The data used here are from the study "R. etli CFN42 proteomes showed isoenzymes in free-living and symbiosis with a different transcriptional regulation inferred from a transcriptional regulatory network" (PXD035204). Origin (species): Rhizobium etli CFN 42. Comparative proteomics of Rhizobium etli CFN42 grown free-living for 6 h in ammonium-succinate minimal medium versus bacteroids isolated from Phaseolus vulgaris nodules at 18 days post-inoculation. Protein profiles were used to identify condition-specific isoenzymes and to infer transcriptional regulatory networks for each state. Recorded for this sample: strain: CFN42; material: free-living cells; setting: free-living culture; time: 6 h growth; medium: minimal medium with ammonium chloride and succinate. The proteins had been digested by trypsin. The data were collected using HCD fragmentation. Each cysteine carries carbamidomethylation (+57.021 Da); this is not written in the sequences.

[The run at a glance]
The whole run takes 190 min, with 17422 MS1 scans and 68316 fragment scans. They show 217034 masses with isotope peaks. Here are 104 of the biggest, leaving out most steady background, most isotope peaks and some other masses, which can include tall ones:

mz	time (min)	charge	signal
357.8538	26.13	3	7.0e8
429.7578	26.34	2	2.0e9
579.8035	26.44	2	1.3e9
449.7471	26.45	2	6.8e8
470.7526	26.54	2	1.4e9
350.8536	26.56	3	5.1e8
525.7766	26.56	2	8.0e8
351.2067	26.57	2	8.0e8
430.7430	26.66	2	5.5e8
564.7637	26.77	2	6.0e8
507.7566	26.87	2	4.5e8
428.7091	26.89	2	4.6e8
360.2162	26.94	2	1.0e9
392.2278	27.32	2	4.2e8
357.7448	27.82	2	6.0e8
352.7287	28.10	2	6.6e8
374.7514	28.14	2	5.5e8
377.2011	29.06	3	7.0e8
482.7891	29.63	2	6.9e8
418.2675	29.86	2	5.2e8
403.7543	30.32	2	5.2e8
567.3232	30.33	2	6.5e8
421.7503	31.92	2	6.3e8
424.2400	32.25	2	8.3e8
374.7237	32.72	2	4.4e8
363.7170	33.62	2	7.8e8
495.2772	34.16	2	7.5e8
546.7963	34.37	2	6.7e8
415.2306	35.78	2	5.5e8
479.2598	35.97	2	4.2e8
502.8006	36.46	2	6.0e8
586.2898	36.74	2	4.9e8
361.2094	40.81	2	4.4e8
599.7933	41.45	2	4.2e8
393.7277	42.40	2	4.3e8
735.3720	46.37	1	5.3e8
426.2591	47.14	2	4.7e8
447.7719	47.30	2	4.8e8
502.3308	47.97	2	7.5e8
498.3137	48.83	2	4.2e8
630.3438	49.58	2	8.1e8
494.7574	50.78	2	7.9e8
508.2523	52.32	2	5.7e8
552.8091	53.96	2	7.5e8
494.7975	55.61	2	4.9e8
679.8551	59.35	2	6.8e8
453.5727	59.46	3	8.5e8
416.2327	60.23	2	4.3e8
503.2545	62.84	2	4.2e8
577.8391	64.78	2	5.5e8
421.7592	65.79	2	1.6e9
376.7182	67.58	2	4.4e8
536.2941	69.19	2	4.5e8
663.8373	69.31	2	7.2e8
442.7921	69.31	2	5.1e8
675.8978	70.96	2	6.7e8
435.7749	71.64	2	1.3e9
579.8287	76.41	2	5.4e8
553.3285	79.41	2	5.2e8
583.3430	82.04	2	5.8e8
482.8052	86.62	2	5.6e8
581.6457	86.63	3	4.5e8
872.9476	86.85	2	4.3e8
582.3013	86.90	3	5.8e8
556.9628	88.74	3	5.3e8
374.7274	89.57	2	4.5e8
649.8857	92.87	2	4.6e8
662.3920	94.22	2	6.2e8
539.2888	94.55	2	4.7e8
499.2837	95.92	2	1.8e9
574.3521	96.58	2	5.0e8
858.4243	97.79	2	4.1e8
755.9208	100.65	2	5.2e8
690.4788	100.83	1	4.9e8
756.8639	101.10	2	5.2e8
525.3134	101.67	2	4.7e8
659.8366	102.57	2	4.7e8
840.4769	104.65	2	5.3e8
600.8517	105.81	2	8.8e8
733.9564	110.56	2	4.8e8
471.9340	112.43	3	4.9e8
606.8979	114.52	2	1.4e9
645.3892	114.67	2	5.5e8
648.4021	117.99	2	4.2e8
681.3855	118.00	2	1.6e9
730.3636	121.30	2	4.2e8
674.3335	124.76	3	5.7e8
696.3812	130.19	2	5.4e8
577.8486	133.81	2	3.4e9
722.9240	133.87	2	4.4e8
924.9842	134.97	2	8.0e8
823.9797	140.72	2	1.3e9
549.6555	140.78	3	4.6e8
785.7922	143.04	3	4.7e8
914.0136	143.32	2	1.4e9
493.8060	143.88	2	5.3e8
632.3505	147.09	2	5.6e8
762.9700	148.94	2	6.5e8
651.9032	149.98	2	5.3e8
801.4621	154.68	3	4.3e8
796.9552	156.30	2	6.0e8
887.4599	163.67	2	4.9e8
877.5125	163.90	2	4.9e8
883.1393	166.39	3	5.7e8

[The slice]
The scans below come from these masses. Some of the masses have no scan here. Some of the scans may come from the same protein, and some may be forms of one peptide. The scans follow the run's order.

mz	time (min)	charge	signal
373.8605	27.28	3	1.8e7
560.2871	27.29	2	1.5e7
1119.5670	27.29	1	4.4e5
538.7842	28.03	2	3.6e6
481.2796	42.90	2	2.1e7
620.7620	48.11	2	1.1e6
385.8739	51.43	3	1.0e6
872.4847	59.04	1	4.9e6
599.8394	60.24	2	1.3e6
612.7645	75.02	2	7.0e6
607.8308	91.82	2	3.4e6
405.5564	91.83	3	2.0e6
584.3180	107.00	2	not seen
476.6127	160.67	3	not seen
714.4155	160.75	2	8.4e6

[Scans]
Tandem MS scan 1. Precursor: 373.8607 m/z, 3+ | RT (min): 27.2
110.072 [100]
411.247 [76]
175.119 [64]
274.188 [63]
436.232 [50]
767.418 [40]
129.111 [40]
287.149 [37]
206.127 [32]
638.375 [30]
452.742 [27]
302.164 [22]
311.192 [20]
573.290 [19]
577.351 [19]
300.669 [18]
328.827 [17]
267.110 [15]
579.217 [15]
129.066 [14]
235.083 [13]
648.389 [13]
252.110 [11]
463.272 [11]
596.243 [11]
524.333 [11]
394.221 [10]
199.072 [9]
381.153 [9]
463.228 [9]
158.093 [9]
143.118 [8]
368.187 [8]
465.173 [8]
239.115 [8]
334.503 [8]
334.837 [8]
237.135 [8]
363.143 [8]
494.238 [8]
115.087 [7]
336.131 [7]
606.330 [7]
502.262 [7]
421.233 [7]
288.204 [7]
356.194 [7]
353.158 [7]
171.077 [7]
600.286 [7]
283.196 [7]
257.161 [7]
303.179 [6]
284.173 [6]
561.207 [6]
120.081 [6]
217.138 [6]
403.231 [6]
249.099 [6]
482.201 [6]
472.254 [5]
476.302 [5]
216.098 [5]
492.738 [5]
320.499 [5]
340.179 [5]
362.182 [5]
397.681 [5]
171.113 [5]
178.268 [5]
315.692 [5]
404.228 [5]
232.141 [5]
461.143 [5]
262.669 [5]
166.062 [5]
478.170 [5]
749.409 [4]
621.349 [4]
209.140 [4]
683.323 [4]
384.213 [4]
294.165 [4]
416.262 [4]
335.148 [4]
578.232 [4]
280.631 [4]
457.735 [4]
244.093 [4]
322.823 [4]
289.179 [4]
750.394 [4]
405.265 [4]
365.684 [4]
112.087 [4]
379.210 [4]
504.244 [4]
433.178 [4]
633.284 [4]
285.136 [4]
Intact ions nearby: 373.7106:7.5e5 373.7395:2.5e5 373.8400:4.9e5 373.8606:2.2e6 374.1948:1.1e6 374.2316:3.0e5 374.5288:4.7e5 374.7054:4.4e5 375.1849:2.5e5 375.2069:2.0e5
Best hit: TNHENIHVR
Confidence: almost certain
Close rivals: -
Fragment ions:
mz,ion
110.072,immonium H
112.087,immonium R-NH3
158.093,y1-NH3
175.119,y1
199.072,b2-NH3
206.127,y3++
209.140,internal-HV-CO
216.098,b2
237.135,internal-HV
239.115,internal-HE-CO
244.093,internal-EN
249.099,internal-HE-H2O
252.110,internal-NH
257.161,y2-NH3
262.669,y4++
267.110,internal-HE
274.188,y2
302.164,y7+++
335.148,b3-H2O
336.131,b3-NH3
340.179,y8+++
353.158,b3
363.143,internal-NHE-H2O
368.187,parent-NH3+++
381.153,internal-NHE
384.213,y6++
394.221,y3-NH3
411.247,y3
452.742,y7++
465.173,b4-NH3
482.201,b4
494.238,internal-HENI
524.333,y4
578.232,b5-H2O
579.217,b5-NH3
596.243,b5
621.349,y5-NH3
638.375,y5
749.409,y6-H2O
750.394,y6-NH3
767.418,y6

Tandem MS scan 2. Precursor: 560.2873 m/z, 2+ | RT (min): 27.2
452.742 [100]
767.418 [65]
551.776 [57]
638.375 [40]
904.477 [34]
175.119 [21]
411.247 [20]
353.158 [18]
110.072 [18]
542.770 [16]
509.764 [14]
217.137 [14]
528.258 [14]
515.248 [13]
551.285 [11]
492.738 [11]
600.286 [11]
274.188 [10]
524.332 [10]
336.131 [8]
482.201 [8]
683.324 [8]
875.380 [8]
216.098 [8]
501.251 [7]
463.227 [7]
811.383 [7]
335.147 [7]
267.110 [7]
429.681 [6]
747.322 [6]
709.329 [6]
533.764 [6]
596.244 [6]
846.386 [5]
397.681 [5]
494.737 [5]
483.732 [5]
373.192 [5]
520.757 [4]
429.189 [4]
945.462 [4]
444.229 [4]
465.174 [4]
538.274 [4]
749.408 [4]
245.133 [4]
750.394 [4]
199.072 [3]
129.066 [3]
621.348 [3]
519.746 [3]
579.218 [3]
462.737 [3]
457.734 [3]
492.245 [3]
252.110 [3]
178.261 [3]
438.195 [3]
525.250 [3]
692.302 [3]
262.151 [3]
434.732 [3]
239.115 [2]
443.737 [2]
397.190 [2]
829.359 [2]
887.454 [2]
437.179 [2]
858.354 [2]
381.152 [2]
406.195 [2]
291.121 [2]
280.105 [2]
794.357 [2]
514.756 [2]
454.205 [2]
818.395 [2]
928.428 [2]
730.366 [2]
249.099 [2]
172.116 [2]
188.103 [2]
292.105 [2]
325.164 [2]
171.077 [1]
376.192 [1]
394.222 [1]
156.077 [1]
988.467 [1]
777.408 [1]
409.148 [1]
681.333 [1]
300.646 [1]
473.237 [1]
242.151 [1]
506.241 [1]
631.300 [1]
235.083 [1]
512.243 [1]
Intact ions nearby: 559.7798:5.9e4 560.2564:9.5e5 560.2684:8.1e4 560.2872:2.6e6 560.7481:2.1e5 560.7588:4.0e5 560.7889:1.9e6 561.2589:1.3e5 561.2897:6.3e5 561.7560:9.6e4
Same neutral mass as scan 1, at another charge and at about the same time. Recurring here: scan 1's b5, y1, y2, y3, y4, y5, y6 and y7++.
Best hit: TNHENIHVR
Confidence: almost certain
Close rivals: -
Fragment ions:
mz,ion
110.072,immonium H
175.119,y1
188.103,a2
199.072,b2-NH3
216.098,b2
239.115,internal-HE-CO
249.099,internal-HE-H2O
252.110,internal-NH
267.110,internal-HE
274.188,y2
325.164,a3
335.147,b3-H2O
336.131,b3-NH3
353.158,b3
381.152,internal-NHE
394.222,y3-NH3
411.247,y3
443.737,y7-H2O++
444.229,y7-NH3++
452.742,y7++
454.205,a4
465.174,b4-NH3
473.237,b8++
482.201,b4
501.251,y8-NH3++
509.764,y8++
524.332,y4
551.285,parent-H2O++
551.776,parent-NH3++
579.218,b5-NH3
596.244,b5
621.348,y5-NH3
638.375,y5
681.333,a6
692.302,b6-NH3
709.329,b6
749.408,y6-H2O
750.394,y6-NH3
767.418,y6
818.395,a7
829.359,b7-NH3
846.386,b7
887.454,y7-NH3
904.477,y7
928.428,b8-NH3
945.462,b8
Likely also present: MLQM[Oxidation]HSNSR (2+), giving b2 245.133, y2 262.151, b3 373.192, y4 463.227, y5 600.286, y6 747.322, y7 875.380, y8 988.467

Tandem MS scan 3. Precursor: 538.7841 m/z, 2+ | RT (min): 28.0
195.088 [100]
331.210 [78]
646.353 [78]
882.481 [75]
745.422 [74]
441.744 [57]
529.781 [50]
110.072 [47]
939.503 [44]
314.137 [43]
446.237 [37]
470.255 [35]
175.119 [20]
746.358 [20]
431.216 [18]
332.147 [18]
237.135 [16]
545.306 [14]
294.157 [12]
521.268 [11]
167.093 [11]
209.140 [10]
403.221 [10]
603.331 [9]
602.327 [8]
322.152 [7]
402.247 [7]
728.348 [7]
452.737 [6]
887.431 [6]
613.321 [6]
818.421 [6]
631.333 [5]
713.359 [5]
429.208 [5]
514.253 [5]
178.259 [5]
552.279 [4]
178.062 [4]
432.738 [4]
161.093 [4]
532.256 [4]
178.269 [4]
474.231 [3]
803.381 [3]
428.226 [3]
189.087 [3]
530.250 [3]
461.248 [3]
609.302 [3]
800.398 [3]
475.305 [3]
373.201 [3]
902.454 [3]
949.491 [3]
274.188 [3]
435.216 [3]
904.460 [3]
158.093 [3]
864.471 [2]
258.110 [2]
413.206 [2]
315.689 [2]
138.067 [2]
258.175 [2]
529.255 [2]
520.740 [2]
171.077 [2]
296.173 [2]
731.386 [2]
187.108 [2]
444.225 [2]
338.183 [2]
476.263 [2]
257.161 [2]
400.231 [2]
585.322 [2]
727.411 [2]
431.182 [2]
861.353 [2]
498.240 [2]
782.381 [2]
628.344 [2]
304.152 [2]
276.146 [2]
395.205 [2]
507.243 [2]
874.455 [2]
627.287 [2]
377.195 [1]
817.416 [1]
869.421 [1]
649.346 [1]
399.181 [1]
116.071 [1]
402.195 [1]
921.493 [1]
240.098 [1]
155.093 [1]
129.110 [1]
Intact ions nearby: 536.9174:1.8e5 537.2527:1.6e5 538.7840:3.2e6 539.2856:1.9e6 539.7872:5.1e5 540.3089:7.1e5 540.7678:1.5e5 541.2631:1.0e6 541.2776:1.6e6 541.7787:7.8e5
Best hit: HGHVLEAGTR
Confidence: less likely
Close rivals: -
Fragment ions:
mz,ion
110.072,immonium H
158.093,y1-NH3
167.093,a2
175.119,y1
195.088,b2
209.140,internal-HV-CO
237.135,internal-HV
240.098,internal-EAG-H2O
258.110,internal-EAG
294.157,internal-GHV
304.152,a3
314.137,b3-H2O
332.147,b3
403.221,a4
413.206,b4-H2O
431.216,b4
432.738,y8-H2O++
441.744,y8++
461.248,y9-H2O++
470.255,y9++
529.781,parent-H2O++
628.344,y6-H2O
646.353,y6
727.411,y7-H2O
745.422,y7
864.471,y8-H2O
874.455,a9
882.481,y8
902.454,b9
921.493,y9-H2O
939.503,y9

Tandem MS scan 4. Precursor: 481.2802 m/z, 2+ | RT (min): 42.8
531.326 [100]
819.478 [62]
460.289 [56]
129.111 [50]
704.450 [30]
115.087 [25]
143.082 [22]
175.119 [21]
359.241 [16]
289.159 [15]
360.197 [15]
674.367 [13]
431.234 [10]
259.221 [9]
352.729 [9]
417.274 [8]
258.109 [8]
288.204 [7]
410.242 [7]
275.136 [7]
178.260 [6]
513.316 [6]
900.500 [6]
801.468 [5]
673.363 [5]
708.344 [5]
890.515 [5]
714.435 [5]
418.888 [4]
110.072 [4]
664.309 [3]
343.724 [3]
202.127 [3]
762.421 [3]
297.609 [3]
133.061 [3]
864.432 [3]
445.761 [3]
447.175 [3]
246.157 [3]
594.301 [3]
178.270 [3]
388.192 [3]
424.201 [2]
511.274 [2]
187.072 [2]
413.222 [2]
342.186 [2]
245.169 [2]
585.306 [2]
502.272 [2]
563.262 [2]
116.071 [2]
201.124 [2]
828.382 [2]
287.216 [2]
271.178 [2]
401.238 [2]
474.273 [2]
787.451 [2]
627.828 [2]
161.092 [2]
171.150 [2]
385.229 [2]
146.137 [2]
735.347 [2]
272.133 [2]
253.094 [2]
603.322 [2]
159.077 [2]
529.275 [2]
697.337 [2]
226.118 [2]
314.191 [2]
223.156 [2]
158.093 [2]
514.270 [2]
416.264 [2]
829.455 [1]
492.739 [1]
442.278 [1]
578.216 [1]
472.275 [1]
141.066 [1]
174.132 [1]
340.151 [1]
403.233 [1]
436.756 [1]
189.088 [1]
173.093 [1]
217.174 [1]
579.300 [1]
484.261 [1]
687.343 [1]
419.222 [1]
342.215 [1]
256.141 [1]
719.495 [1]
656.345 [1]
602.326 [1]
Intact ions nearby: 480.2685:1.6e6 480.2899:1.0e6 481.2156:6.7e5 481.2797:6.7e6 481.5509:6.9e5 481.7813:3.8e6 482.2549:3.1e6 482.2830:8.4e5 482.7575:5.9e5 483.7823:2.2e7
Best hit: not identified
A peptide near this m/z would explain some peaks: VGVNYAANR (2+), giving y1 175.119, y2 289.159, y3 360.197, y4 431.234, y5 594.301, y6 708.344, y8 864.432

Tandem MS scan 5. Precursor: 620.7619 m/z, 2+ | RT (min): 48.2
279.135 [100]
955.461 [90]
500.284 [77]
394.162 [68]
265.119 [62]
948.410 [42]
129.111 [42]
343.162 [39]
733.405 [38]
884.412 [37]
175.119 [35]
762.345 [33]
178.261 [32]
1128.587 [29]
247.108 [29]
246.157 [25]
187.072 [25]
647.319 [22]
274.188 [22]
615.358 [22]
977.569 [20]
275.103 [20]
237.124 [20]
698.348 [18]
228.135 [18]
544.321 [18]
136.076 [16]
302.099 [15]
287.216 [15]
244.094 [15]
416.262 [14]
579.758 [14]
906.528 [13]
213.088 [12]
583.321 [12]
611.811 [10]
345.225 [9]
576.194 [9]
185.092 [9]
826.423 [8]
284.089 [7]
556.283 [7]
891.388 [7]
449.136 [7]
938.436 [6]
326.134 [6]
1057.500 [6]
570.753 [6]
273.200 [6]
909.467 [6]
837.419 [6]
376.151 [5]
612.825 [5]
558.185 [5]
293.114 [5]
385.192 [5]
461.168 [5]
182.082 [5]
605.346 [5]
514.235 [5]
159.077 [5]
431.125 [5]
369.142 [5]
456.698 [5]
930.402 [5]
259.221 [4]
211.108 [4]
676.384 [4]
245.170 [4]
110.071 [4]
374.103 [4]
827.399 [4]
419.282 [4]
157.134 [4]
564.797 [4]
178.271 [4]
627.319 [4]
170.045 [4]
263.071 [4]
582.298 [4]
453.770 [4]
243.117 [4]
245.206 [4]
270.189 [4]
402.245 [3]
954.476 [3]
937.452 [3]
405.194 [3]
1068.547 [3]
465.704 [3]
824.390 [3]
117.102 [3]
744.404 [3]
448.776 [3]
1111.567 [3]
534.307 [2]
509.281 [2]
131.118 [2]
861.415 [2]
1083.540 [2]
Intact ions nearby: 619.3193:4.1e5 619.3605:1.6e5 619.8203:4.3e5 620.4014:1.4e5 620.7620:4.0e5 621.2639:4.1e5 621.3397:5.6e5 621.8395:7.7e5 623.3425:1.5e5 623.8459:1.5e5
Best hit: EYGEDM[Oxidation]PEVR
Confidence: almost certain
Close rivals: -
Fragment ions:
mz,ion
136.076,immonium Y
175.119,y1
265.119,a2
274.188,y2
275.103,b2-H2O
284.089,internal-GED-H2O
293.114,b2
302.099,internal-GED
449.136,internal-GEDM[Oxidation]
461.168,b4-H2O
465.704,y8-H2O++
500.284,y4
576.194,b5-H2O
583.321,y5-CH4SO
647.319,y5
698.348,y6-CH4SO
762.345,y6
884.412,y8-CH4SO
891.388,y7
930.402,y8-H2O
948.410,y8

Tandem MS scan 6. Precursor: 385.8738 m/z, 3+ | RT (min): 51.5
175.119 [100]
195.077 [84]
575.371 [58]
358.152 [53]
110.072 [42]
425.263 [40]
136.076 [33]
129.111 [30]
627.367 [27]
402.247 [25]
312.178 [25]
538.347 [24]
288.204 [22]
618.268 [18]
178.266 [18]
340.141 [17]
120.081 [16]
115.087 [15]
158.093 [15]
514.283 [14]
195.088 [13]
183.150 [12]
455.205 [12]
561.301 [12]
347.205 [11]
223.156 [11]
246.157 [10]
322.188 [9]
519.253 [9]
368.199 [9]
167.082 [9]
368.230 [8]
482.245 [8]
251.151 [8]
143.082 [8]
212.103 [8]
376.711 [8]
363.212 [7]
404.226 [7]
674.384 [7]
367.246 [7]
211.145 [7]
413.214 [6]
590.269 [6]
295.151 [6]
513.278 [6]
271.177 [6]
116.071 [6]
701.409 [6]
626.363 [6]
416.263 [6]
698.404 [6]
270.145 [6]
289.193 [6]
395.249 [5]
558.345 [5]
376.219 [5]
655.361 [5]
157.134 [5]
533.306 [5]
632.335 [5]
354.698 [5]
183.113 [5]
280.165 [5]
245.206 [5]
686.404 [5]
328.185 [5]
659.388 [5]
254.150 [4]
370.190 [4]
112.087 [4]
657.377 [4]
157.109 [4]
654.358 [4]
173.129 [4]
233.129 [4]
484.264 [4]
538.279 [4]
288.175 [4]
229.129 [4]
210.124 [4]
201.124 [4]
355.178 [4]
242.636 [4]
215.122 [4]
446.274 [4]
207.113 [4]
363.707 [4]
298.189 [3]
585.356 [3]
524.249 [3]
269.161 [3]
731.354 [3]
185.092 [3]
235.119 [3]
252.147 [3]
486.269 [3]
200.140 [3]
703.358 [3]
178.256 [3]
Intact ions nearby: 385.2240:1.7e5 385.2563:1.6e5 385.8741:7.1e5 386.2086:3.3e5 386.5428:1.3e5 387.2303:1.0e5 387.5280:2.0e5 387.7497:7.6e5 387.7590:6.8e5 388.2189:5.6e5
Best hit: HGYPYLIHR
Confidence: almost certain
Close rivals: -
Fragment ions:
mz,ion
110.072,immonium H
112.087,immonium R-NH3
136.076,immonium Y
157.109,y1-H2O
158.093,y1-NH3
175.119,y1
195.088,b2
295.151,y2-NH3
312.178,y2
340.141,b3-H2O
358.152,b3
425.263,y3
455.205,b4
482.245,b8-H2O++
538.347,y4
590.269,a5
618.268,b5
701.409,y5
703.358,a6
731.354,b6

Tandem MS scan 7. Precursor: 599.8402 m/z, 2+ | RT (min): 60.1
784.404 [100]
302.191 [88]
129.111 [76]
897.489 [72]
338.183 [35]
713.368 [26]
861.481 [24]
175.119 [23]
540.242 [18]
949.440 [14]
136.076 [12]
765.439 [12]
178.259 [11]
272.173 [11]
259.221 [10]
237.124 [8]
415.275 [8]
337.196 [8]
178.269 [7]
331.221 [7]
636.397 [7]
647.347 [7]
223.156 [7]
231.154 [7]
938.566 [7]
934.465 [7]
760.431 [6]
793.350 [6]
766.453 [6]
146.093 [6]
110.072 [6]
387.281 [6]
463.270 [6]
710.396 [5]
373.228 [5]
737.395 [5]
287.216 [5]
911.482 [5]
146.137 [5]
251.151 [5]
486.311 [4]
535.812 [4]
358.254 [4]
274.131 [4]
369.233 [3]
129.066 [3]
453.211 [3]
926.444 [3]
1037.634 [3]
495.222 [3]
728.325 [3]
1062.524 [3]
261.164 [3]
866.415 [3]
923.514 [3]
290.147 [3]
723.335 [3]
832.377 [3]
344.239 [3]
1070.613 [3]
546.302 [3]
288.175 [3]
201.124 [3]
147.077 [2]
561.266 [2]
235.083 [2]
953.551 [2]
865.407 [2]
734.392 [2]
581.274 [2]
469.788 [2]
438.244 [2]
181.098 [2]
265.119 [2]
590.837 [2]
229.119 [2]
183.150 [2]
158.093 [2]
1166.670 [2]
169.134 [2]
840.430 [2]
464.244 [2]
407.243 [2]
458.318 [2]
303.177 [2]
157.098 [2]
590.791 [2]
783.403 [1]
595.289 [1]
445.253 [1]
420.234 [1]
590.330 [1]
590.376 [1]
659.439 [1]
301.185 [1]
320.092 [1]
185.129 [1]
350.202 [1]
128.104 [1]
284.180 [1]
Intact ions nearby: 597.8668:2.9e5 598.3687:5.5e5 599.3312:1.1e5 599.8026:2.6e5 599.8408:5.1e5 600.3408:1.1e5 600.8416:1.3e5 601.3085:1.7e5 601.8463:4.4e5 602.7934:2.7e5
Best hit: no reliable match

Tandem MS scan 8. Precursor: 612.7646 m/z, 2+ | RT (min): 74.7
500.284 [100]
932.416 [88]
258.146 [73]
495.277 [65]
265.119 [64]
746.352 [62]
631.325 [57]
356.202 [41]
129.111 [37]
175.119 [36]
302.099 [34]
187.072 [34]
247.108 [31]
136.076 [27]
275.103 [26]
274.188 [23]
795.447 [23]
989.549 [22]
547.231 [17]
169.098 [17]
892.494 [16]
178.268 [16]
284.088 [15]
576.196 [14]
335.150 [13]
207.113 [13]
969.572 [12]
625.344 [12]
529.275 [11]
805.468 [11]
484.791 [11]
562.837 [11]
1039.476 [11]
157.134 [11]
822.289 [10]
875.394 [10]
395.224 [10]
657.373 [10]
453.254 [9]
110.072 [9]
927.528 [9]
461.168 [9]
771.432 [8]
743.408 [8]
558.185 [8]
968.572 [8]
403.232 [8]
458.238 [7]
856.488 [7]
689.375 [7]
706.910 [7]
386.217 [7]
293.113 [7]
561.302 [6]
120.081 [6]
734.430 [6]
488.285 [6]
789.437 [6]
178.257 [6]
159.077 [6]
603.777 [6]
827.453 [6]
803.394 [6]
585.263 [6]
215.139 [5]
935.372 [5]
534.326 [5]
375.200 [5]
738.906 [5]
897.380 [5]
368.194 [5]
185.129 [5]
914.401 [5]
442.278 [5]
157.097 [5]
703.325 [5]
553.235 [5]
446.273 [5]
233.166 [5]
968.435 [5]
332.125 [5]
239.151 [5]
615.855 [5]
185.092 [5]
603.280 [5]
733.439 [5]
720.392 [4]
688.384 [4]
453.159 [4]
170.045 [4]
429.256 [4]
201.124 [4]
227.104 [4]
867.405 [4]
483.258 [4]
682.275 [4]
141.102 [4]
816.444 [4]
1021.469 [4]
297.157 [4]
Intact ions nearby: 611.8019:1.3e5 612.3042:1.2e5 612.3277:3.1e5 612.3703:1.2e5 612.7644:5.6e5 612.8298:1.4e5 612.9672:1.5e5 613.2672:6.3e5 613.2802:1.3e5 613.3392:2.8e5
Against scan 5, this peptide measures about 15.99 Da lighter. The peaks in common include scan 5's b2, y1, y2 and y4. Moved by the same mass: scan 5's y5 to 631.325, y6 to 746.352, y7 to 875.394, y8 to 932.416.
Best hit: EYGEDMPEVR
Confidence: almost certain
Close rivals: -
Fragment ions:
mz,ion
136.076,immonium Y
175.119,y1
265.119,a2
274.188,y2
275.103,b2-H2O
284.088,internal-GED-H2O
293.113,b2
302.099,internal-GED
332.125,b3-H2O
403.232,y3
461.168,b4-H2O
483.258,y4-NH3
500.284,y4
576.196,b5-H2O
631.325,y5
746.352,y6
875.394,y7
914.401,y8-H2O
932.416,y8

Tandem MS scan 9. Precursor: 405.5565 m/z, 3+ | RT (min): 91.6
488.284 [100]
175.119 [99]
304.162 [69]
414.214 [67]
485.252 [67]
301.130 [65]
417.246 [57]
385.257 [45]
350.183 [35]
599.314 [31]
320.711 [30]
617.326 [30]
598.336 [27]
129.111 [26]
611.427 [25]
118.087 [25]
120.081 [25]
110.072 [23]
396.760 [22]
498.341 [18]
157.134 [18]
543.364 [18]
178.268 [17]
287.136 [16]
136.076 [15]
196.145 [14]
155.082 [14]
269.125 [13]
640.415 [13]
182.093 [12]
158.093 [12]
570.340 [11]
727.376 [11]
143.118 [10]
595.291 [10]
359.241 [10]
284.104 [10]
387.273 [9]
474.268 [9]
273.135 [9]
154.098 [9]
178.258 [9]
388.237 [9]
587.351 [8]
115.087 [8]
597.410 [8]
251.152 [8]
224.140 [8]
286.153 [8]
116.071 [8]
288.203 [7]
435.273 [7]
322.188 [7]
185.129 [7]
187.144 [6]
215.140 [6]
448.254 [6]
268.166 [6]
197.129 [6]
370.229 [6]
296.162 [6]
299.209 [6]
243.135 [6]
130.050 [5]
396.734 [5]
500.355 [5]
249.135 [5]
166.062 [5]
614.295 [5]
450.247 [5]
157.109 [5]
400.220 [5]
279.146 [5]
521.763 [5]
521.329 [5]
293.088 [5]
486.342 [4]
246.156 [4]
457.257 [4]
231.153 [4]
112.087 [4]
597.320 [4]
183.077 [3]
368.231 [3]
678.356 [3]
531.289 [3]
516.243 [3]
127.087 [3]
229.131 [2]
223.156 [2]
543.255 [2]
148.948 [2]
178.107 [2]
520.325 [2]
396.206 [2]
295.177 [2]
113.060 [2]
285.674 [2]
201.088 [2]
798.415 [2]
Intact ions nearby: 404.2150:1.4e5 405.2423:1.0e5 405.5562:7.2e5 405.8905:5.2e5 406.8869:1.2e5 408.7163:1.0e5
Best hit: YHLAIEAIER
Confidence: almost certain
Close rivals: -
Fragment ions:
mz,ion
110.072,immonium H
112.087,immonium R-NH3
136.076,immonium Y
157.109,y1-H2O
157.134,internal-LA-CO
158.093,y1-NH3
175.119,y1
183.077,internal-EA-H2O
185.129,internal-LA
201.088,internal-EA
215.140,internal-IE-CO
223.156,internal-HL-CO
243.135,internal-IE
251.152,internal-HL
273.135,a2
286.153,y2-H2O
287.136,y2-NH3
301.130,b2
304.162,y2
322.188,internal-HLA
396.206,b3-H2O
400.220,y3-NH3
414.214,b3
417.246,y3
435.273,internal-HLAI
457.257,a4
485.252,b4
488.284,y4
570.340,a5
598.336,b5
599.314,y5-H2O
617.326,y5
727.376,b6
798.415,b7

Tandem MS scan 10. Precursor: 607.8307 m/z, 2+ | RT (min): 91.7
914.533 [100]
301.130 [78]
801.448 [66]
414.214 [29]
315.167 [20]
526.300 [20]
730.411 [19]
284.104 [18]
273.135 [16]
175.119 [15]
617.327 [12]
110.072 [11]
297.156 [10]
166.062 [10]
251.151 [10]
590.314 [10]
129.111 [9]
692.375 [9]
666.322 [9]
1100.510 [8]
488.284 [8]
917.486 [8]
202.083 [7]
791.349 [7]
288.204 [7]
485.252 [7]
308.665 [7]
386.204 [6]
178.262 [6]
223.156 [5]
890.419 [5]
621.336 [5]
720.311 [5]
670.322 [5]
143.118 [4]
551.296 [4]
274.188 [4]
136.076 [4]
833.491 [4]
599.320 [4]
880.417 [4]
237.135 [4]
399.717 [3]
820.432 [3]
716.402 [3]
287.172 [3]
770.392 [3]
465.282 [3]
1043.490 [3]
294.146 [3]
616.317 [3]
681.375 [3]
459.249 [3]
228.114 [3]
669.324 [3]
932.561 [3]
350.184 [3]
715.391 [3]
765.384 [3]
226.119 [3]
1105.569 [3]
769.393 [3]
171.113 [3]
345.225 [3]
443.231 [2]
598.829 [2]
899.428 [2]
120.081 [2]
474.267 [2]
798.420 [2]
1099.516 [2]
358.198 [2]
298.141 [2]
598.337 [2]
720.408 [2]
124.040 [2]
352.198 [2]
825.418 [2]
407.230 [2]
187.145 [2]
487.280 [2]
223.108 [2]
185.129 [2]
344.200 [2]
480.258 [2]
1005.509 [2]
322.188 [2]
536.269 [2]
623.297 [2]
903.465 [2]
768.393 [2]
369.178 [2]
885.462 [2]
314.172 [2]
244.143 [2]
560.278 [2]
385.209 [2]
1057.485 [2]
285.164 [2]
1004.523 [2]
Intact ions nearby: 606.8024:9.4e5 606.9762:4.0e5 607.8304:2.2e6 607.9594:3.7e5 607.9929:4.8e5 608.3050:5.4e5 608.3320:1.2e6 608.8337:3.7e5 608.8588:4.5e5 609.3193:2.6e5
The same neutral mass as scan 9, at another charge and at about the same time. The peaks in common include scan 9's b2, b3, b4, b5, b7, y1, y4 and y5.
Best hit: YHLAIEAIER
Confidence: almost certain
Close rivals: -
Fragment ions:
mz,ion
110.072,immonium H
136.076,immonium Y
175.119,y1
185.129,internal-LA
223.156,internal-HL-CO
251.151,internal-HL
273.135,a2
301.130,b2
314.172,internal-AIE
322.188,internal-HLA
385.209,internal-AIEA
414.214,b3
485.252,b4
488.284,y4
526.300,y9++
598.337,b5
598.829,parent-H2O++
599.320,parent-NH3++
617.327,y5
730.411,y6
798.420,b7
801.448,y7
914.533,y8

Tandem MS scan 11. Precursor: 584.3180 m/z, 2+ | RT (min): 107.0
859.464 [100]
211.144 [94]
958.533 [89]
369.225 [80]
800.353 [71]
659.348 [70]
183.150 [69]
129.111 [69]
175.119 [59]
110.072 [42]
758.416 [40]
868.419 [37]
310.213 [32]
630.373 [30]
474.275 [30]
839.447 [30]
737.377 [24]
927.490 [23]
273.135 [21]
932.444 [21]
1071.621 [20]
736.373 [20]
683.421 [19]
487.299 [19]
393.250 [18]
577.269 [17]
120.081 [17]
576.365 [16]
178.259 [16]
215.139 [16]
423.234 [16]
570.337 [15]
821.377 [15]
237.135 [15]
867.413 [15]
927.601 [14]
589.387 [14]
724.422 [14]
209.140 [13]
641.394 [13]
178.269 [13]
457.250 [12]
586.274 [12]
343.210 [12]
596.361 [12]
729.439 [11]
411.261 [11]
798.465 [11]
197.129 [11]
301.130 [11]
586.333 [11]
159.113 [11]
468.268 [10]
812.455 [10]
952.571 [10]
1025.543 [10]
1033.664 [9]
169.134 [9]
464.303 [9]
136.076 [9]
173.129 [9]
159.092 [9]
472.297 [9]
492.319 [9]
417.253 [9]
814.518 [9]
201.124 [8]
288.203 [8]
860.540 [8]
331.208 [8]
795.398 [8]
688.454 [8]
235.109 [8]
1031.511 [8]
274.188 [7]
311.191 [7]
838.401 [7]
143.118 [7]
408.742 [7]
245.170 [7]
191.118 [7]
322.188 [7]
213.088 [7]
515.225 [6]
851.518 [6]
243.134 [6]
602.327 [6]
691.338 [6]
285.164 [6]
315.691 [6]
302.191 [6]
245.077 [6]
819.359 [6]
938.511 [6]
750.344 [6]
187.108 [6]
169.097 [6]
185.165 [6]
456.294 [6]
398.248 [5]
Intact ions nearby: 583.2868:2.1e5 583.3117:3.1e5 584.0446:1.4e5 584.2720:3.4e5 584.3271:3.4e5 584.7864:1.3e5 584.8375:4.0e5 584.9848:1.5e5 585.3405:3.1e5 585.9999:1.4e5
Best hit: unidentified

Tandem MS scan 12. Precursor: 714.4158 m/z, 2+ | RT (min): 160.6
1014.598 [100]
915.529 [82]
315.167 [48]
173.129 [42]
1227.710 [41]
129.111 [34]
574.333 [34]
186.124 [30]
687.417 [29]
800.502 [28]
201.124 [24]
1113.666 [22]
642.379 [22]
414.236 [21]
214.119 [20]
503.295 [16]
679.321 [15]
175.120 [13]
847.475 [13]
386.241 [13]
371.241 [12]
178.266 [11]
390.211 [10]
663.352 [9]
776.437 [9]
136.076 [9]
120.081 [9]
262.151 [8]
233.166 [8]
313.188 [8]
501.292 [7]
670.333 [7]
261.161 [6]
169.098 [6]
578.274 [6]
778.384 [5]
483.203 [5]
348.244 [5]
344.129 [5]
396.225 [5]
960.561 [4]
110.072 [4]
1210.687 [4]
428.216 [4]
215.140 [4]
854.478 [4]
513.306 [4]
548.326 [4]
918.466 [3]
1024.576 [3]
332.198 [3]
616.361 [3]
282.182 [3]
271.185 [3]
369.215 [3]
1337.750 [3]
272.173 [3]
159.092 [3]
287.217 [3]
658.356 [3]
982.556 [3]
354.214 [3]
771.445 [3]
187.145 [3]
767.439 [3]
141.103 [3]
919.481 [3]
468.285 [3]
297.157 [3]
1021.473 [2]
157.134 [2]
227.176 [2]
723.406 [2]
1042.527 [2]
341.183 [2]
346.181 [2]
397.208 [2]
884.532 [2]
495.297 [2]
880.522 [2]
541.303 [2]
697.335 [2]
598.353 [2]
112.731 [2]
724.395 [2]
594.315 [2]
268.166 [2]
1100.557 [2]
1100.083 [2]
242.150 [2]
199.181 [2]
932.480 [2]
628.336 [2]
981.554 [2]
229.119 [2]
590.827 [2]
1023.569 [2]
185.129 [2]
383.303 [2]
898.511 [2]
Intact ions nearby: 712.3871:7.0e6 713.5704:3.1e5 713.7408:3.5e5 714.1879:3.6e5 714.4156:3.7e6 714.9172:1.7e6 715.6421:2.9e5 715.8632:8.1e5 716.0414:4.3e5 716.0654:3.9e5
Best hit: TVNVVDLLALQSR
Confidence: almost certain
Close rivals: -
Fragment ions:
mz,ion
157.134,internal-LA-CO
173.129,a2
175.120,y1
185.129,internal-LA
186.124,internal-VN-CO
199.181,internal-LL-CO
201.124,b2
214.119,internal-VN
227.176,internal-LL
229.119,internal-DL
242.150,internal-LQ
262.151,y2
297.157,b3-H2O
313.188,internal-VNV
315.167,b3
386.241,a4
390.211,y3
396.225,b4-H2O
397.208,b4-NH3
414.236,b4
428.216,internal-NVVD
495.297,b5-H2O
503.295,y4
513.306,b5
548.326,y10-H2O++
574.333,y5
628.336,b6
687.417,y6
723.406,b7-H2O
724.395,b7-NH3
800.502,y7
898.511,y8-NH3
915.529,y8
1014.598,y9
1113.666,y10
1210.687,y11-NH3
1227.710,y11

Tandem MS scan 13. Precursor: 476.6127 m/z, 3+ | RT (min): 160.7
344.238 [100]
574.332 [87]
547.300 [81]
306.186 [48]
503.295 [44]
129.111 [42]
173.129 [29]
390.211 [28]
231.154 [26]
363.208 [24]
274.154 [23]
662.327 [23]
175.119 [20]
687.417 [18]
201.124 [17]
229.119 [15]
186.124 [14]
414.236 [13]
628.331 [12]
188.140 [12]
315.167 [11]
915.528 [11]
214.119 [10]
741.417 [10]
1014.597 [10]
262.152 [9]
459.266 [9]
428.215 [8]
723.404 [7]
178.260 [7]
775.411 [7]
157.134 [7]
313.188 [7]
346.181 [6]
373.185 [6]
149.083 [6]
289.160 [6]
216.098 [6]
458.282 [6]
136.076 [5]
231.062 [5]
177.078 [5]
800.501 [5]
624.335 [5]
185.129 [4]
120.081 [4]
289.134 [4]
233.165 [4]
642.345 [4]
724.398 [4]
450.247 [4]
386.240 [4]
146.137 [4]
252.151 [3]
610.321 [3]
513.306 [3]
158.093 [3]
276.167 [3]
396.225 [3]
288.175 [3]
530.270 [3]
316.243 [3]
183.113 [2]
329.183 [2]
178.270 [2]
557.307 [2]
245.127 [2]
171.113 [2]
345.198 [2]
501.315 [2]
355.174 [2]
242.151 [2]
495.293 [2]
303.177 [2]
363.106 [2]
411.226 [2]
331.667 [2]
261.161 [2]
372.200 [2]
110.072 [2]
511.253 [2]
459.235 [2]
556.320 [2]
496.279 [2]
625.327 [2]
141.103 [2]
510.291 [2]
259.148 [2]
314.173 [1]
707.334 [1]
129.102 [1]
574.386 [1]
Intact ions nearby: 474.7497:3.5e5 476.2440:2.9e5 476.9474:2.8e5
Same neutral mass as scan 12, in a different charge state and at about the same time. Shared peaks include scan 12's y2, y3, y4, y5, y6, y7, y8 and y9.
Best hit: TVNVVDLLALQSR
Confidence: almost certain
Close rivals: -
Fragment ions:
mz,ion
158.093,y1-NH3
173.129,a2
175.119,y1
183.113,b2-H2O
201.124,b2
245.127,y2-NH3
252.151,y4++
262.152,y2
313.188,internal-VNV
314.173,internal-VVD
315.167,b3
329.183,internal-LQS
372.200,y3-H2O
373.185,y3-NH3
386.240,a4
390.211,y3
396.225,b4-H2O
414.236,b4
428.215,internal-NVVD
495.293,b5-H2O
496.279,b5-NH3
503.295,y4
513.306,b5
556.320,y5-H2O
557.307,y5-NH3
574.332,y5
610.321,b6-H2O
628.331,b6
687.417,y6
723.404,b7-H2O
741.417,b7
800.501,y7
915.528,y8
1014.597,y9

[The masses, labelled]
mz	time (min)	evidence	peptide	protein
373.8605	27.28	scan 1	TNHENIHVR	Probable phosphoketolase (Q2K4N7)
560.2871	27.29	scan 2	TNHENIHVR	Probable phosphoketolase (Q2K4N7)
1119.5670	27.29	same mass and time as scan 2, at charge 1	TNHENIHVR	Probable phosphoketolase (Q2K4N7)
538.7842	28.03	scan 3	HGHVLEAGTR (only a guess)	-
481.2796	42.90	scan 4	unlabelled	-
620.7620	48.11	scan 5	EYGEDM[Oxidation]PEVR	Probable phosphoketolase (Q2K4N7)
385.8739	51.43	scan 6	HGYPYLIHR	Probable phosphoketolase (Q2K4N7)
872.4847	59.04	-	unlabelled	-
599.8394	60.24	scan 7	unlabelled	-
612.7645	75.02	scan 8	EYGEDMPEVR	Probable phosphoketolase (Q2K4N7)
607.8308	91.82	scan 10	YHLAIEAIER	Probable phosphoketolase (Q2K4N7)
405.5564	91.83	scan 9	YHLAIEAIER	Probable phosphoketolase (Q2K4N7)
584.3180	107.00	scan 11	unlabelled	-
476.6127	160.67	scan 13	TVNVVDLLALQSR	Probable phosphoketolase (Q2K4N7)
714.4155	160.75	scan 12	TVNVVDLLALQSR	Probable phosphoketolase (Q2K4N7)

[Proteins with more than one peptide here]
- Scans 1, 2, 5, 6, 8, 9, 10, 12 and 13: 5 peptides of Probable phosphoketolase (RHE_CH03442, Q2K4N7). These scans cover residues 658-670, 697-705, 711-719, 742-751 and 779-788 of its 795 residues.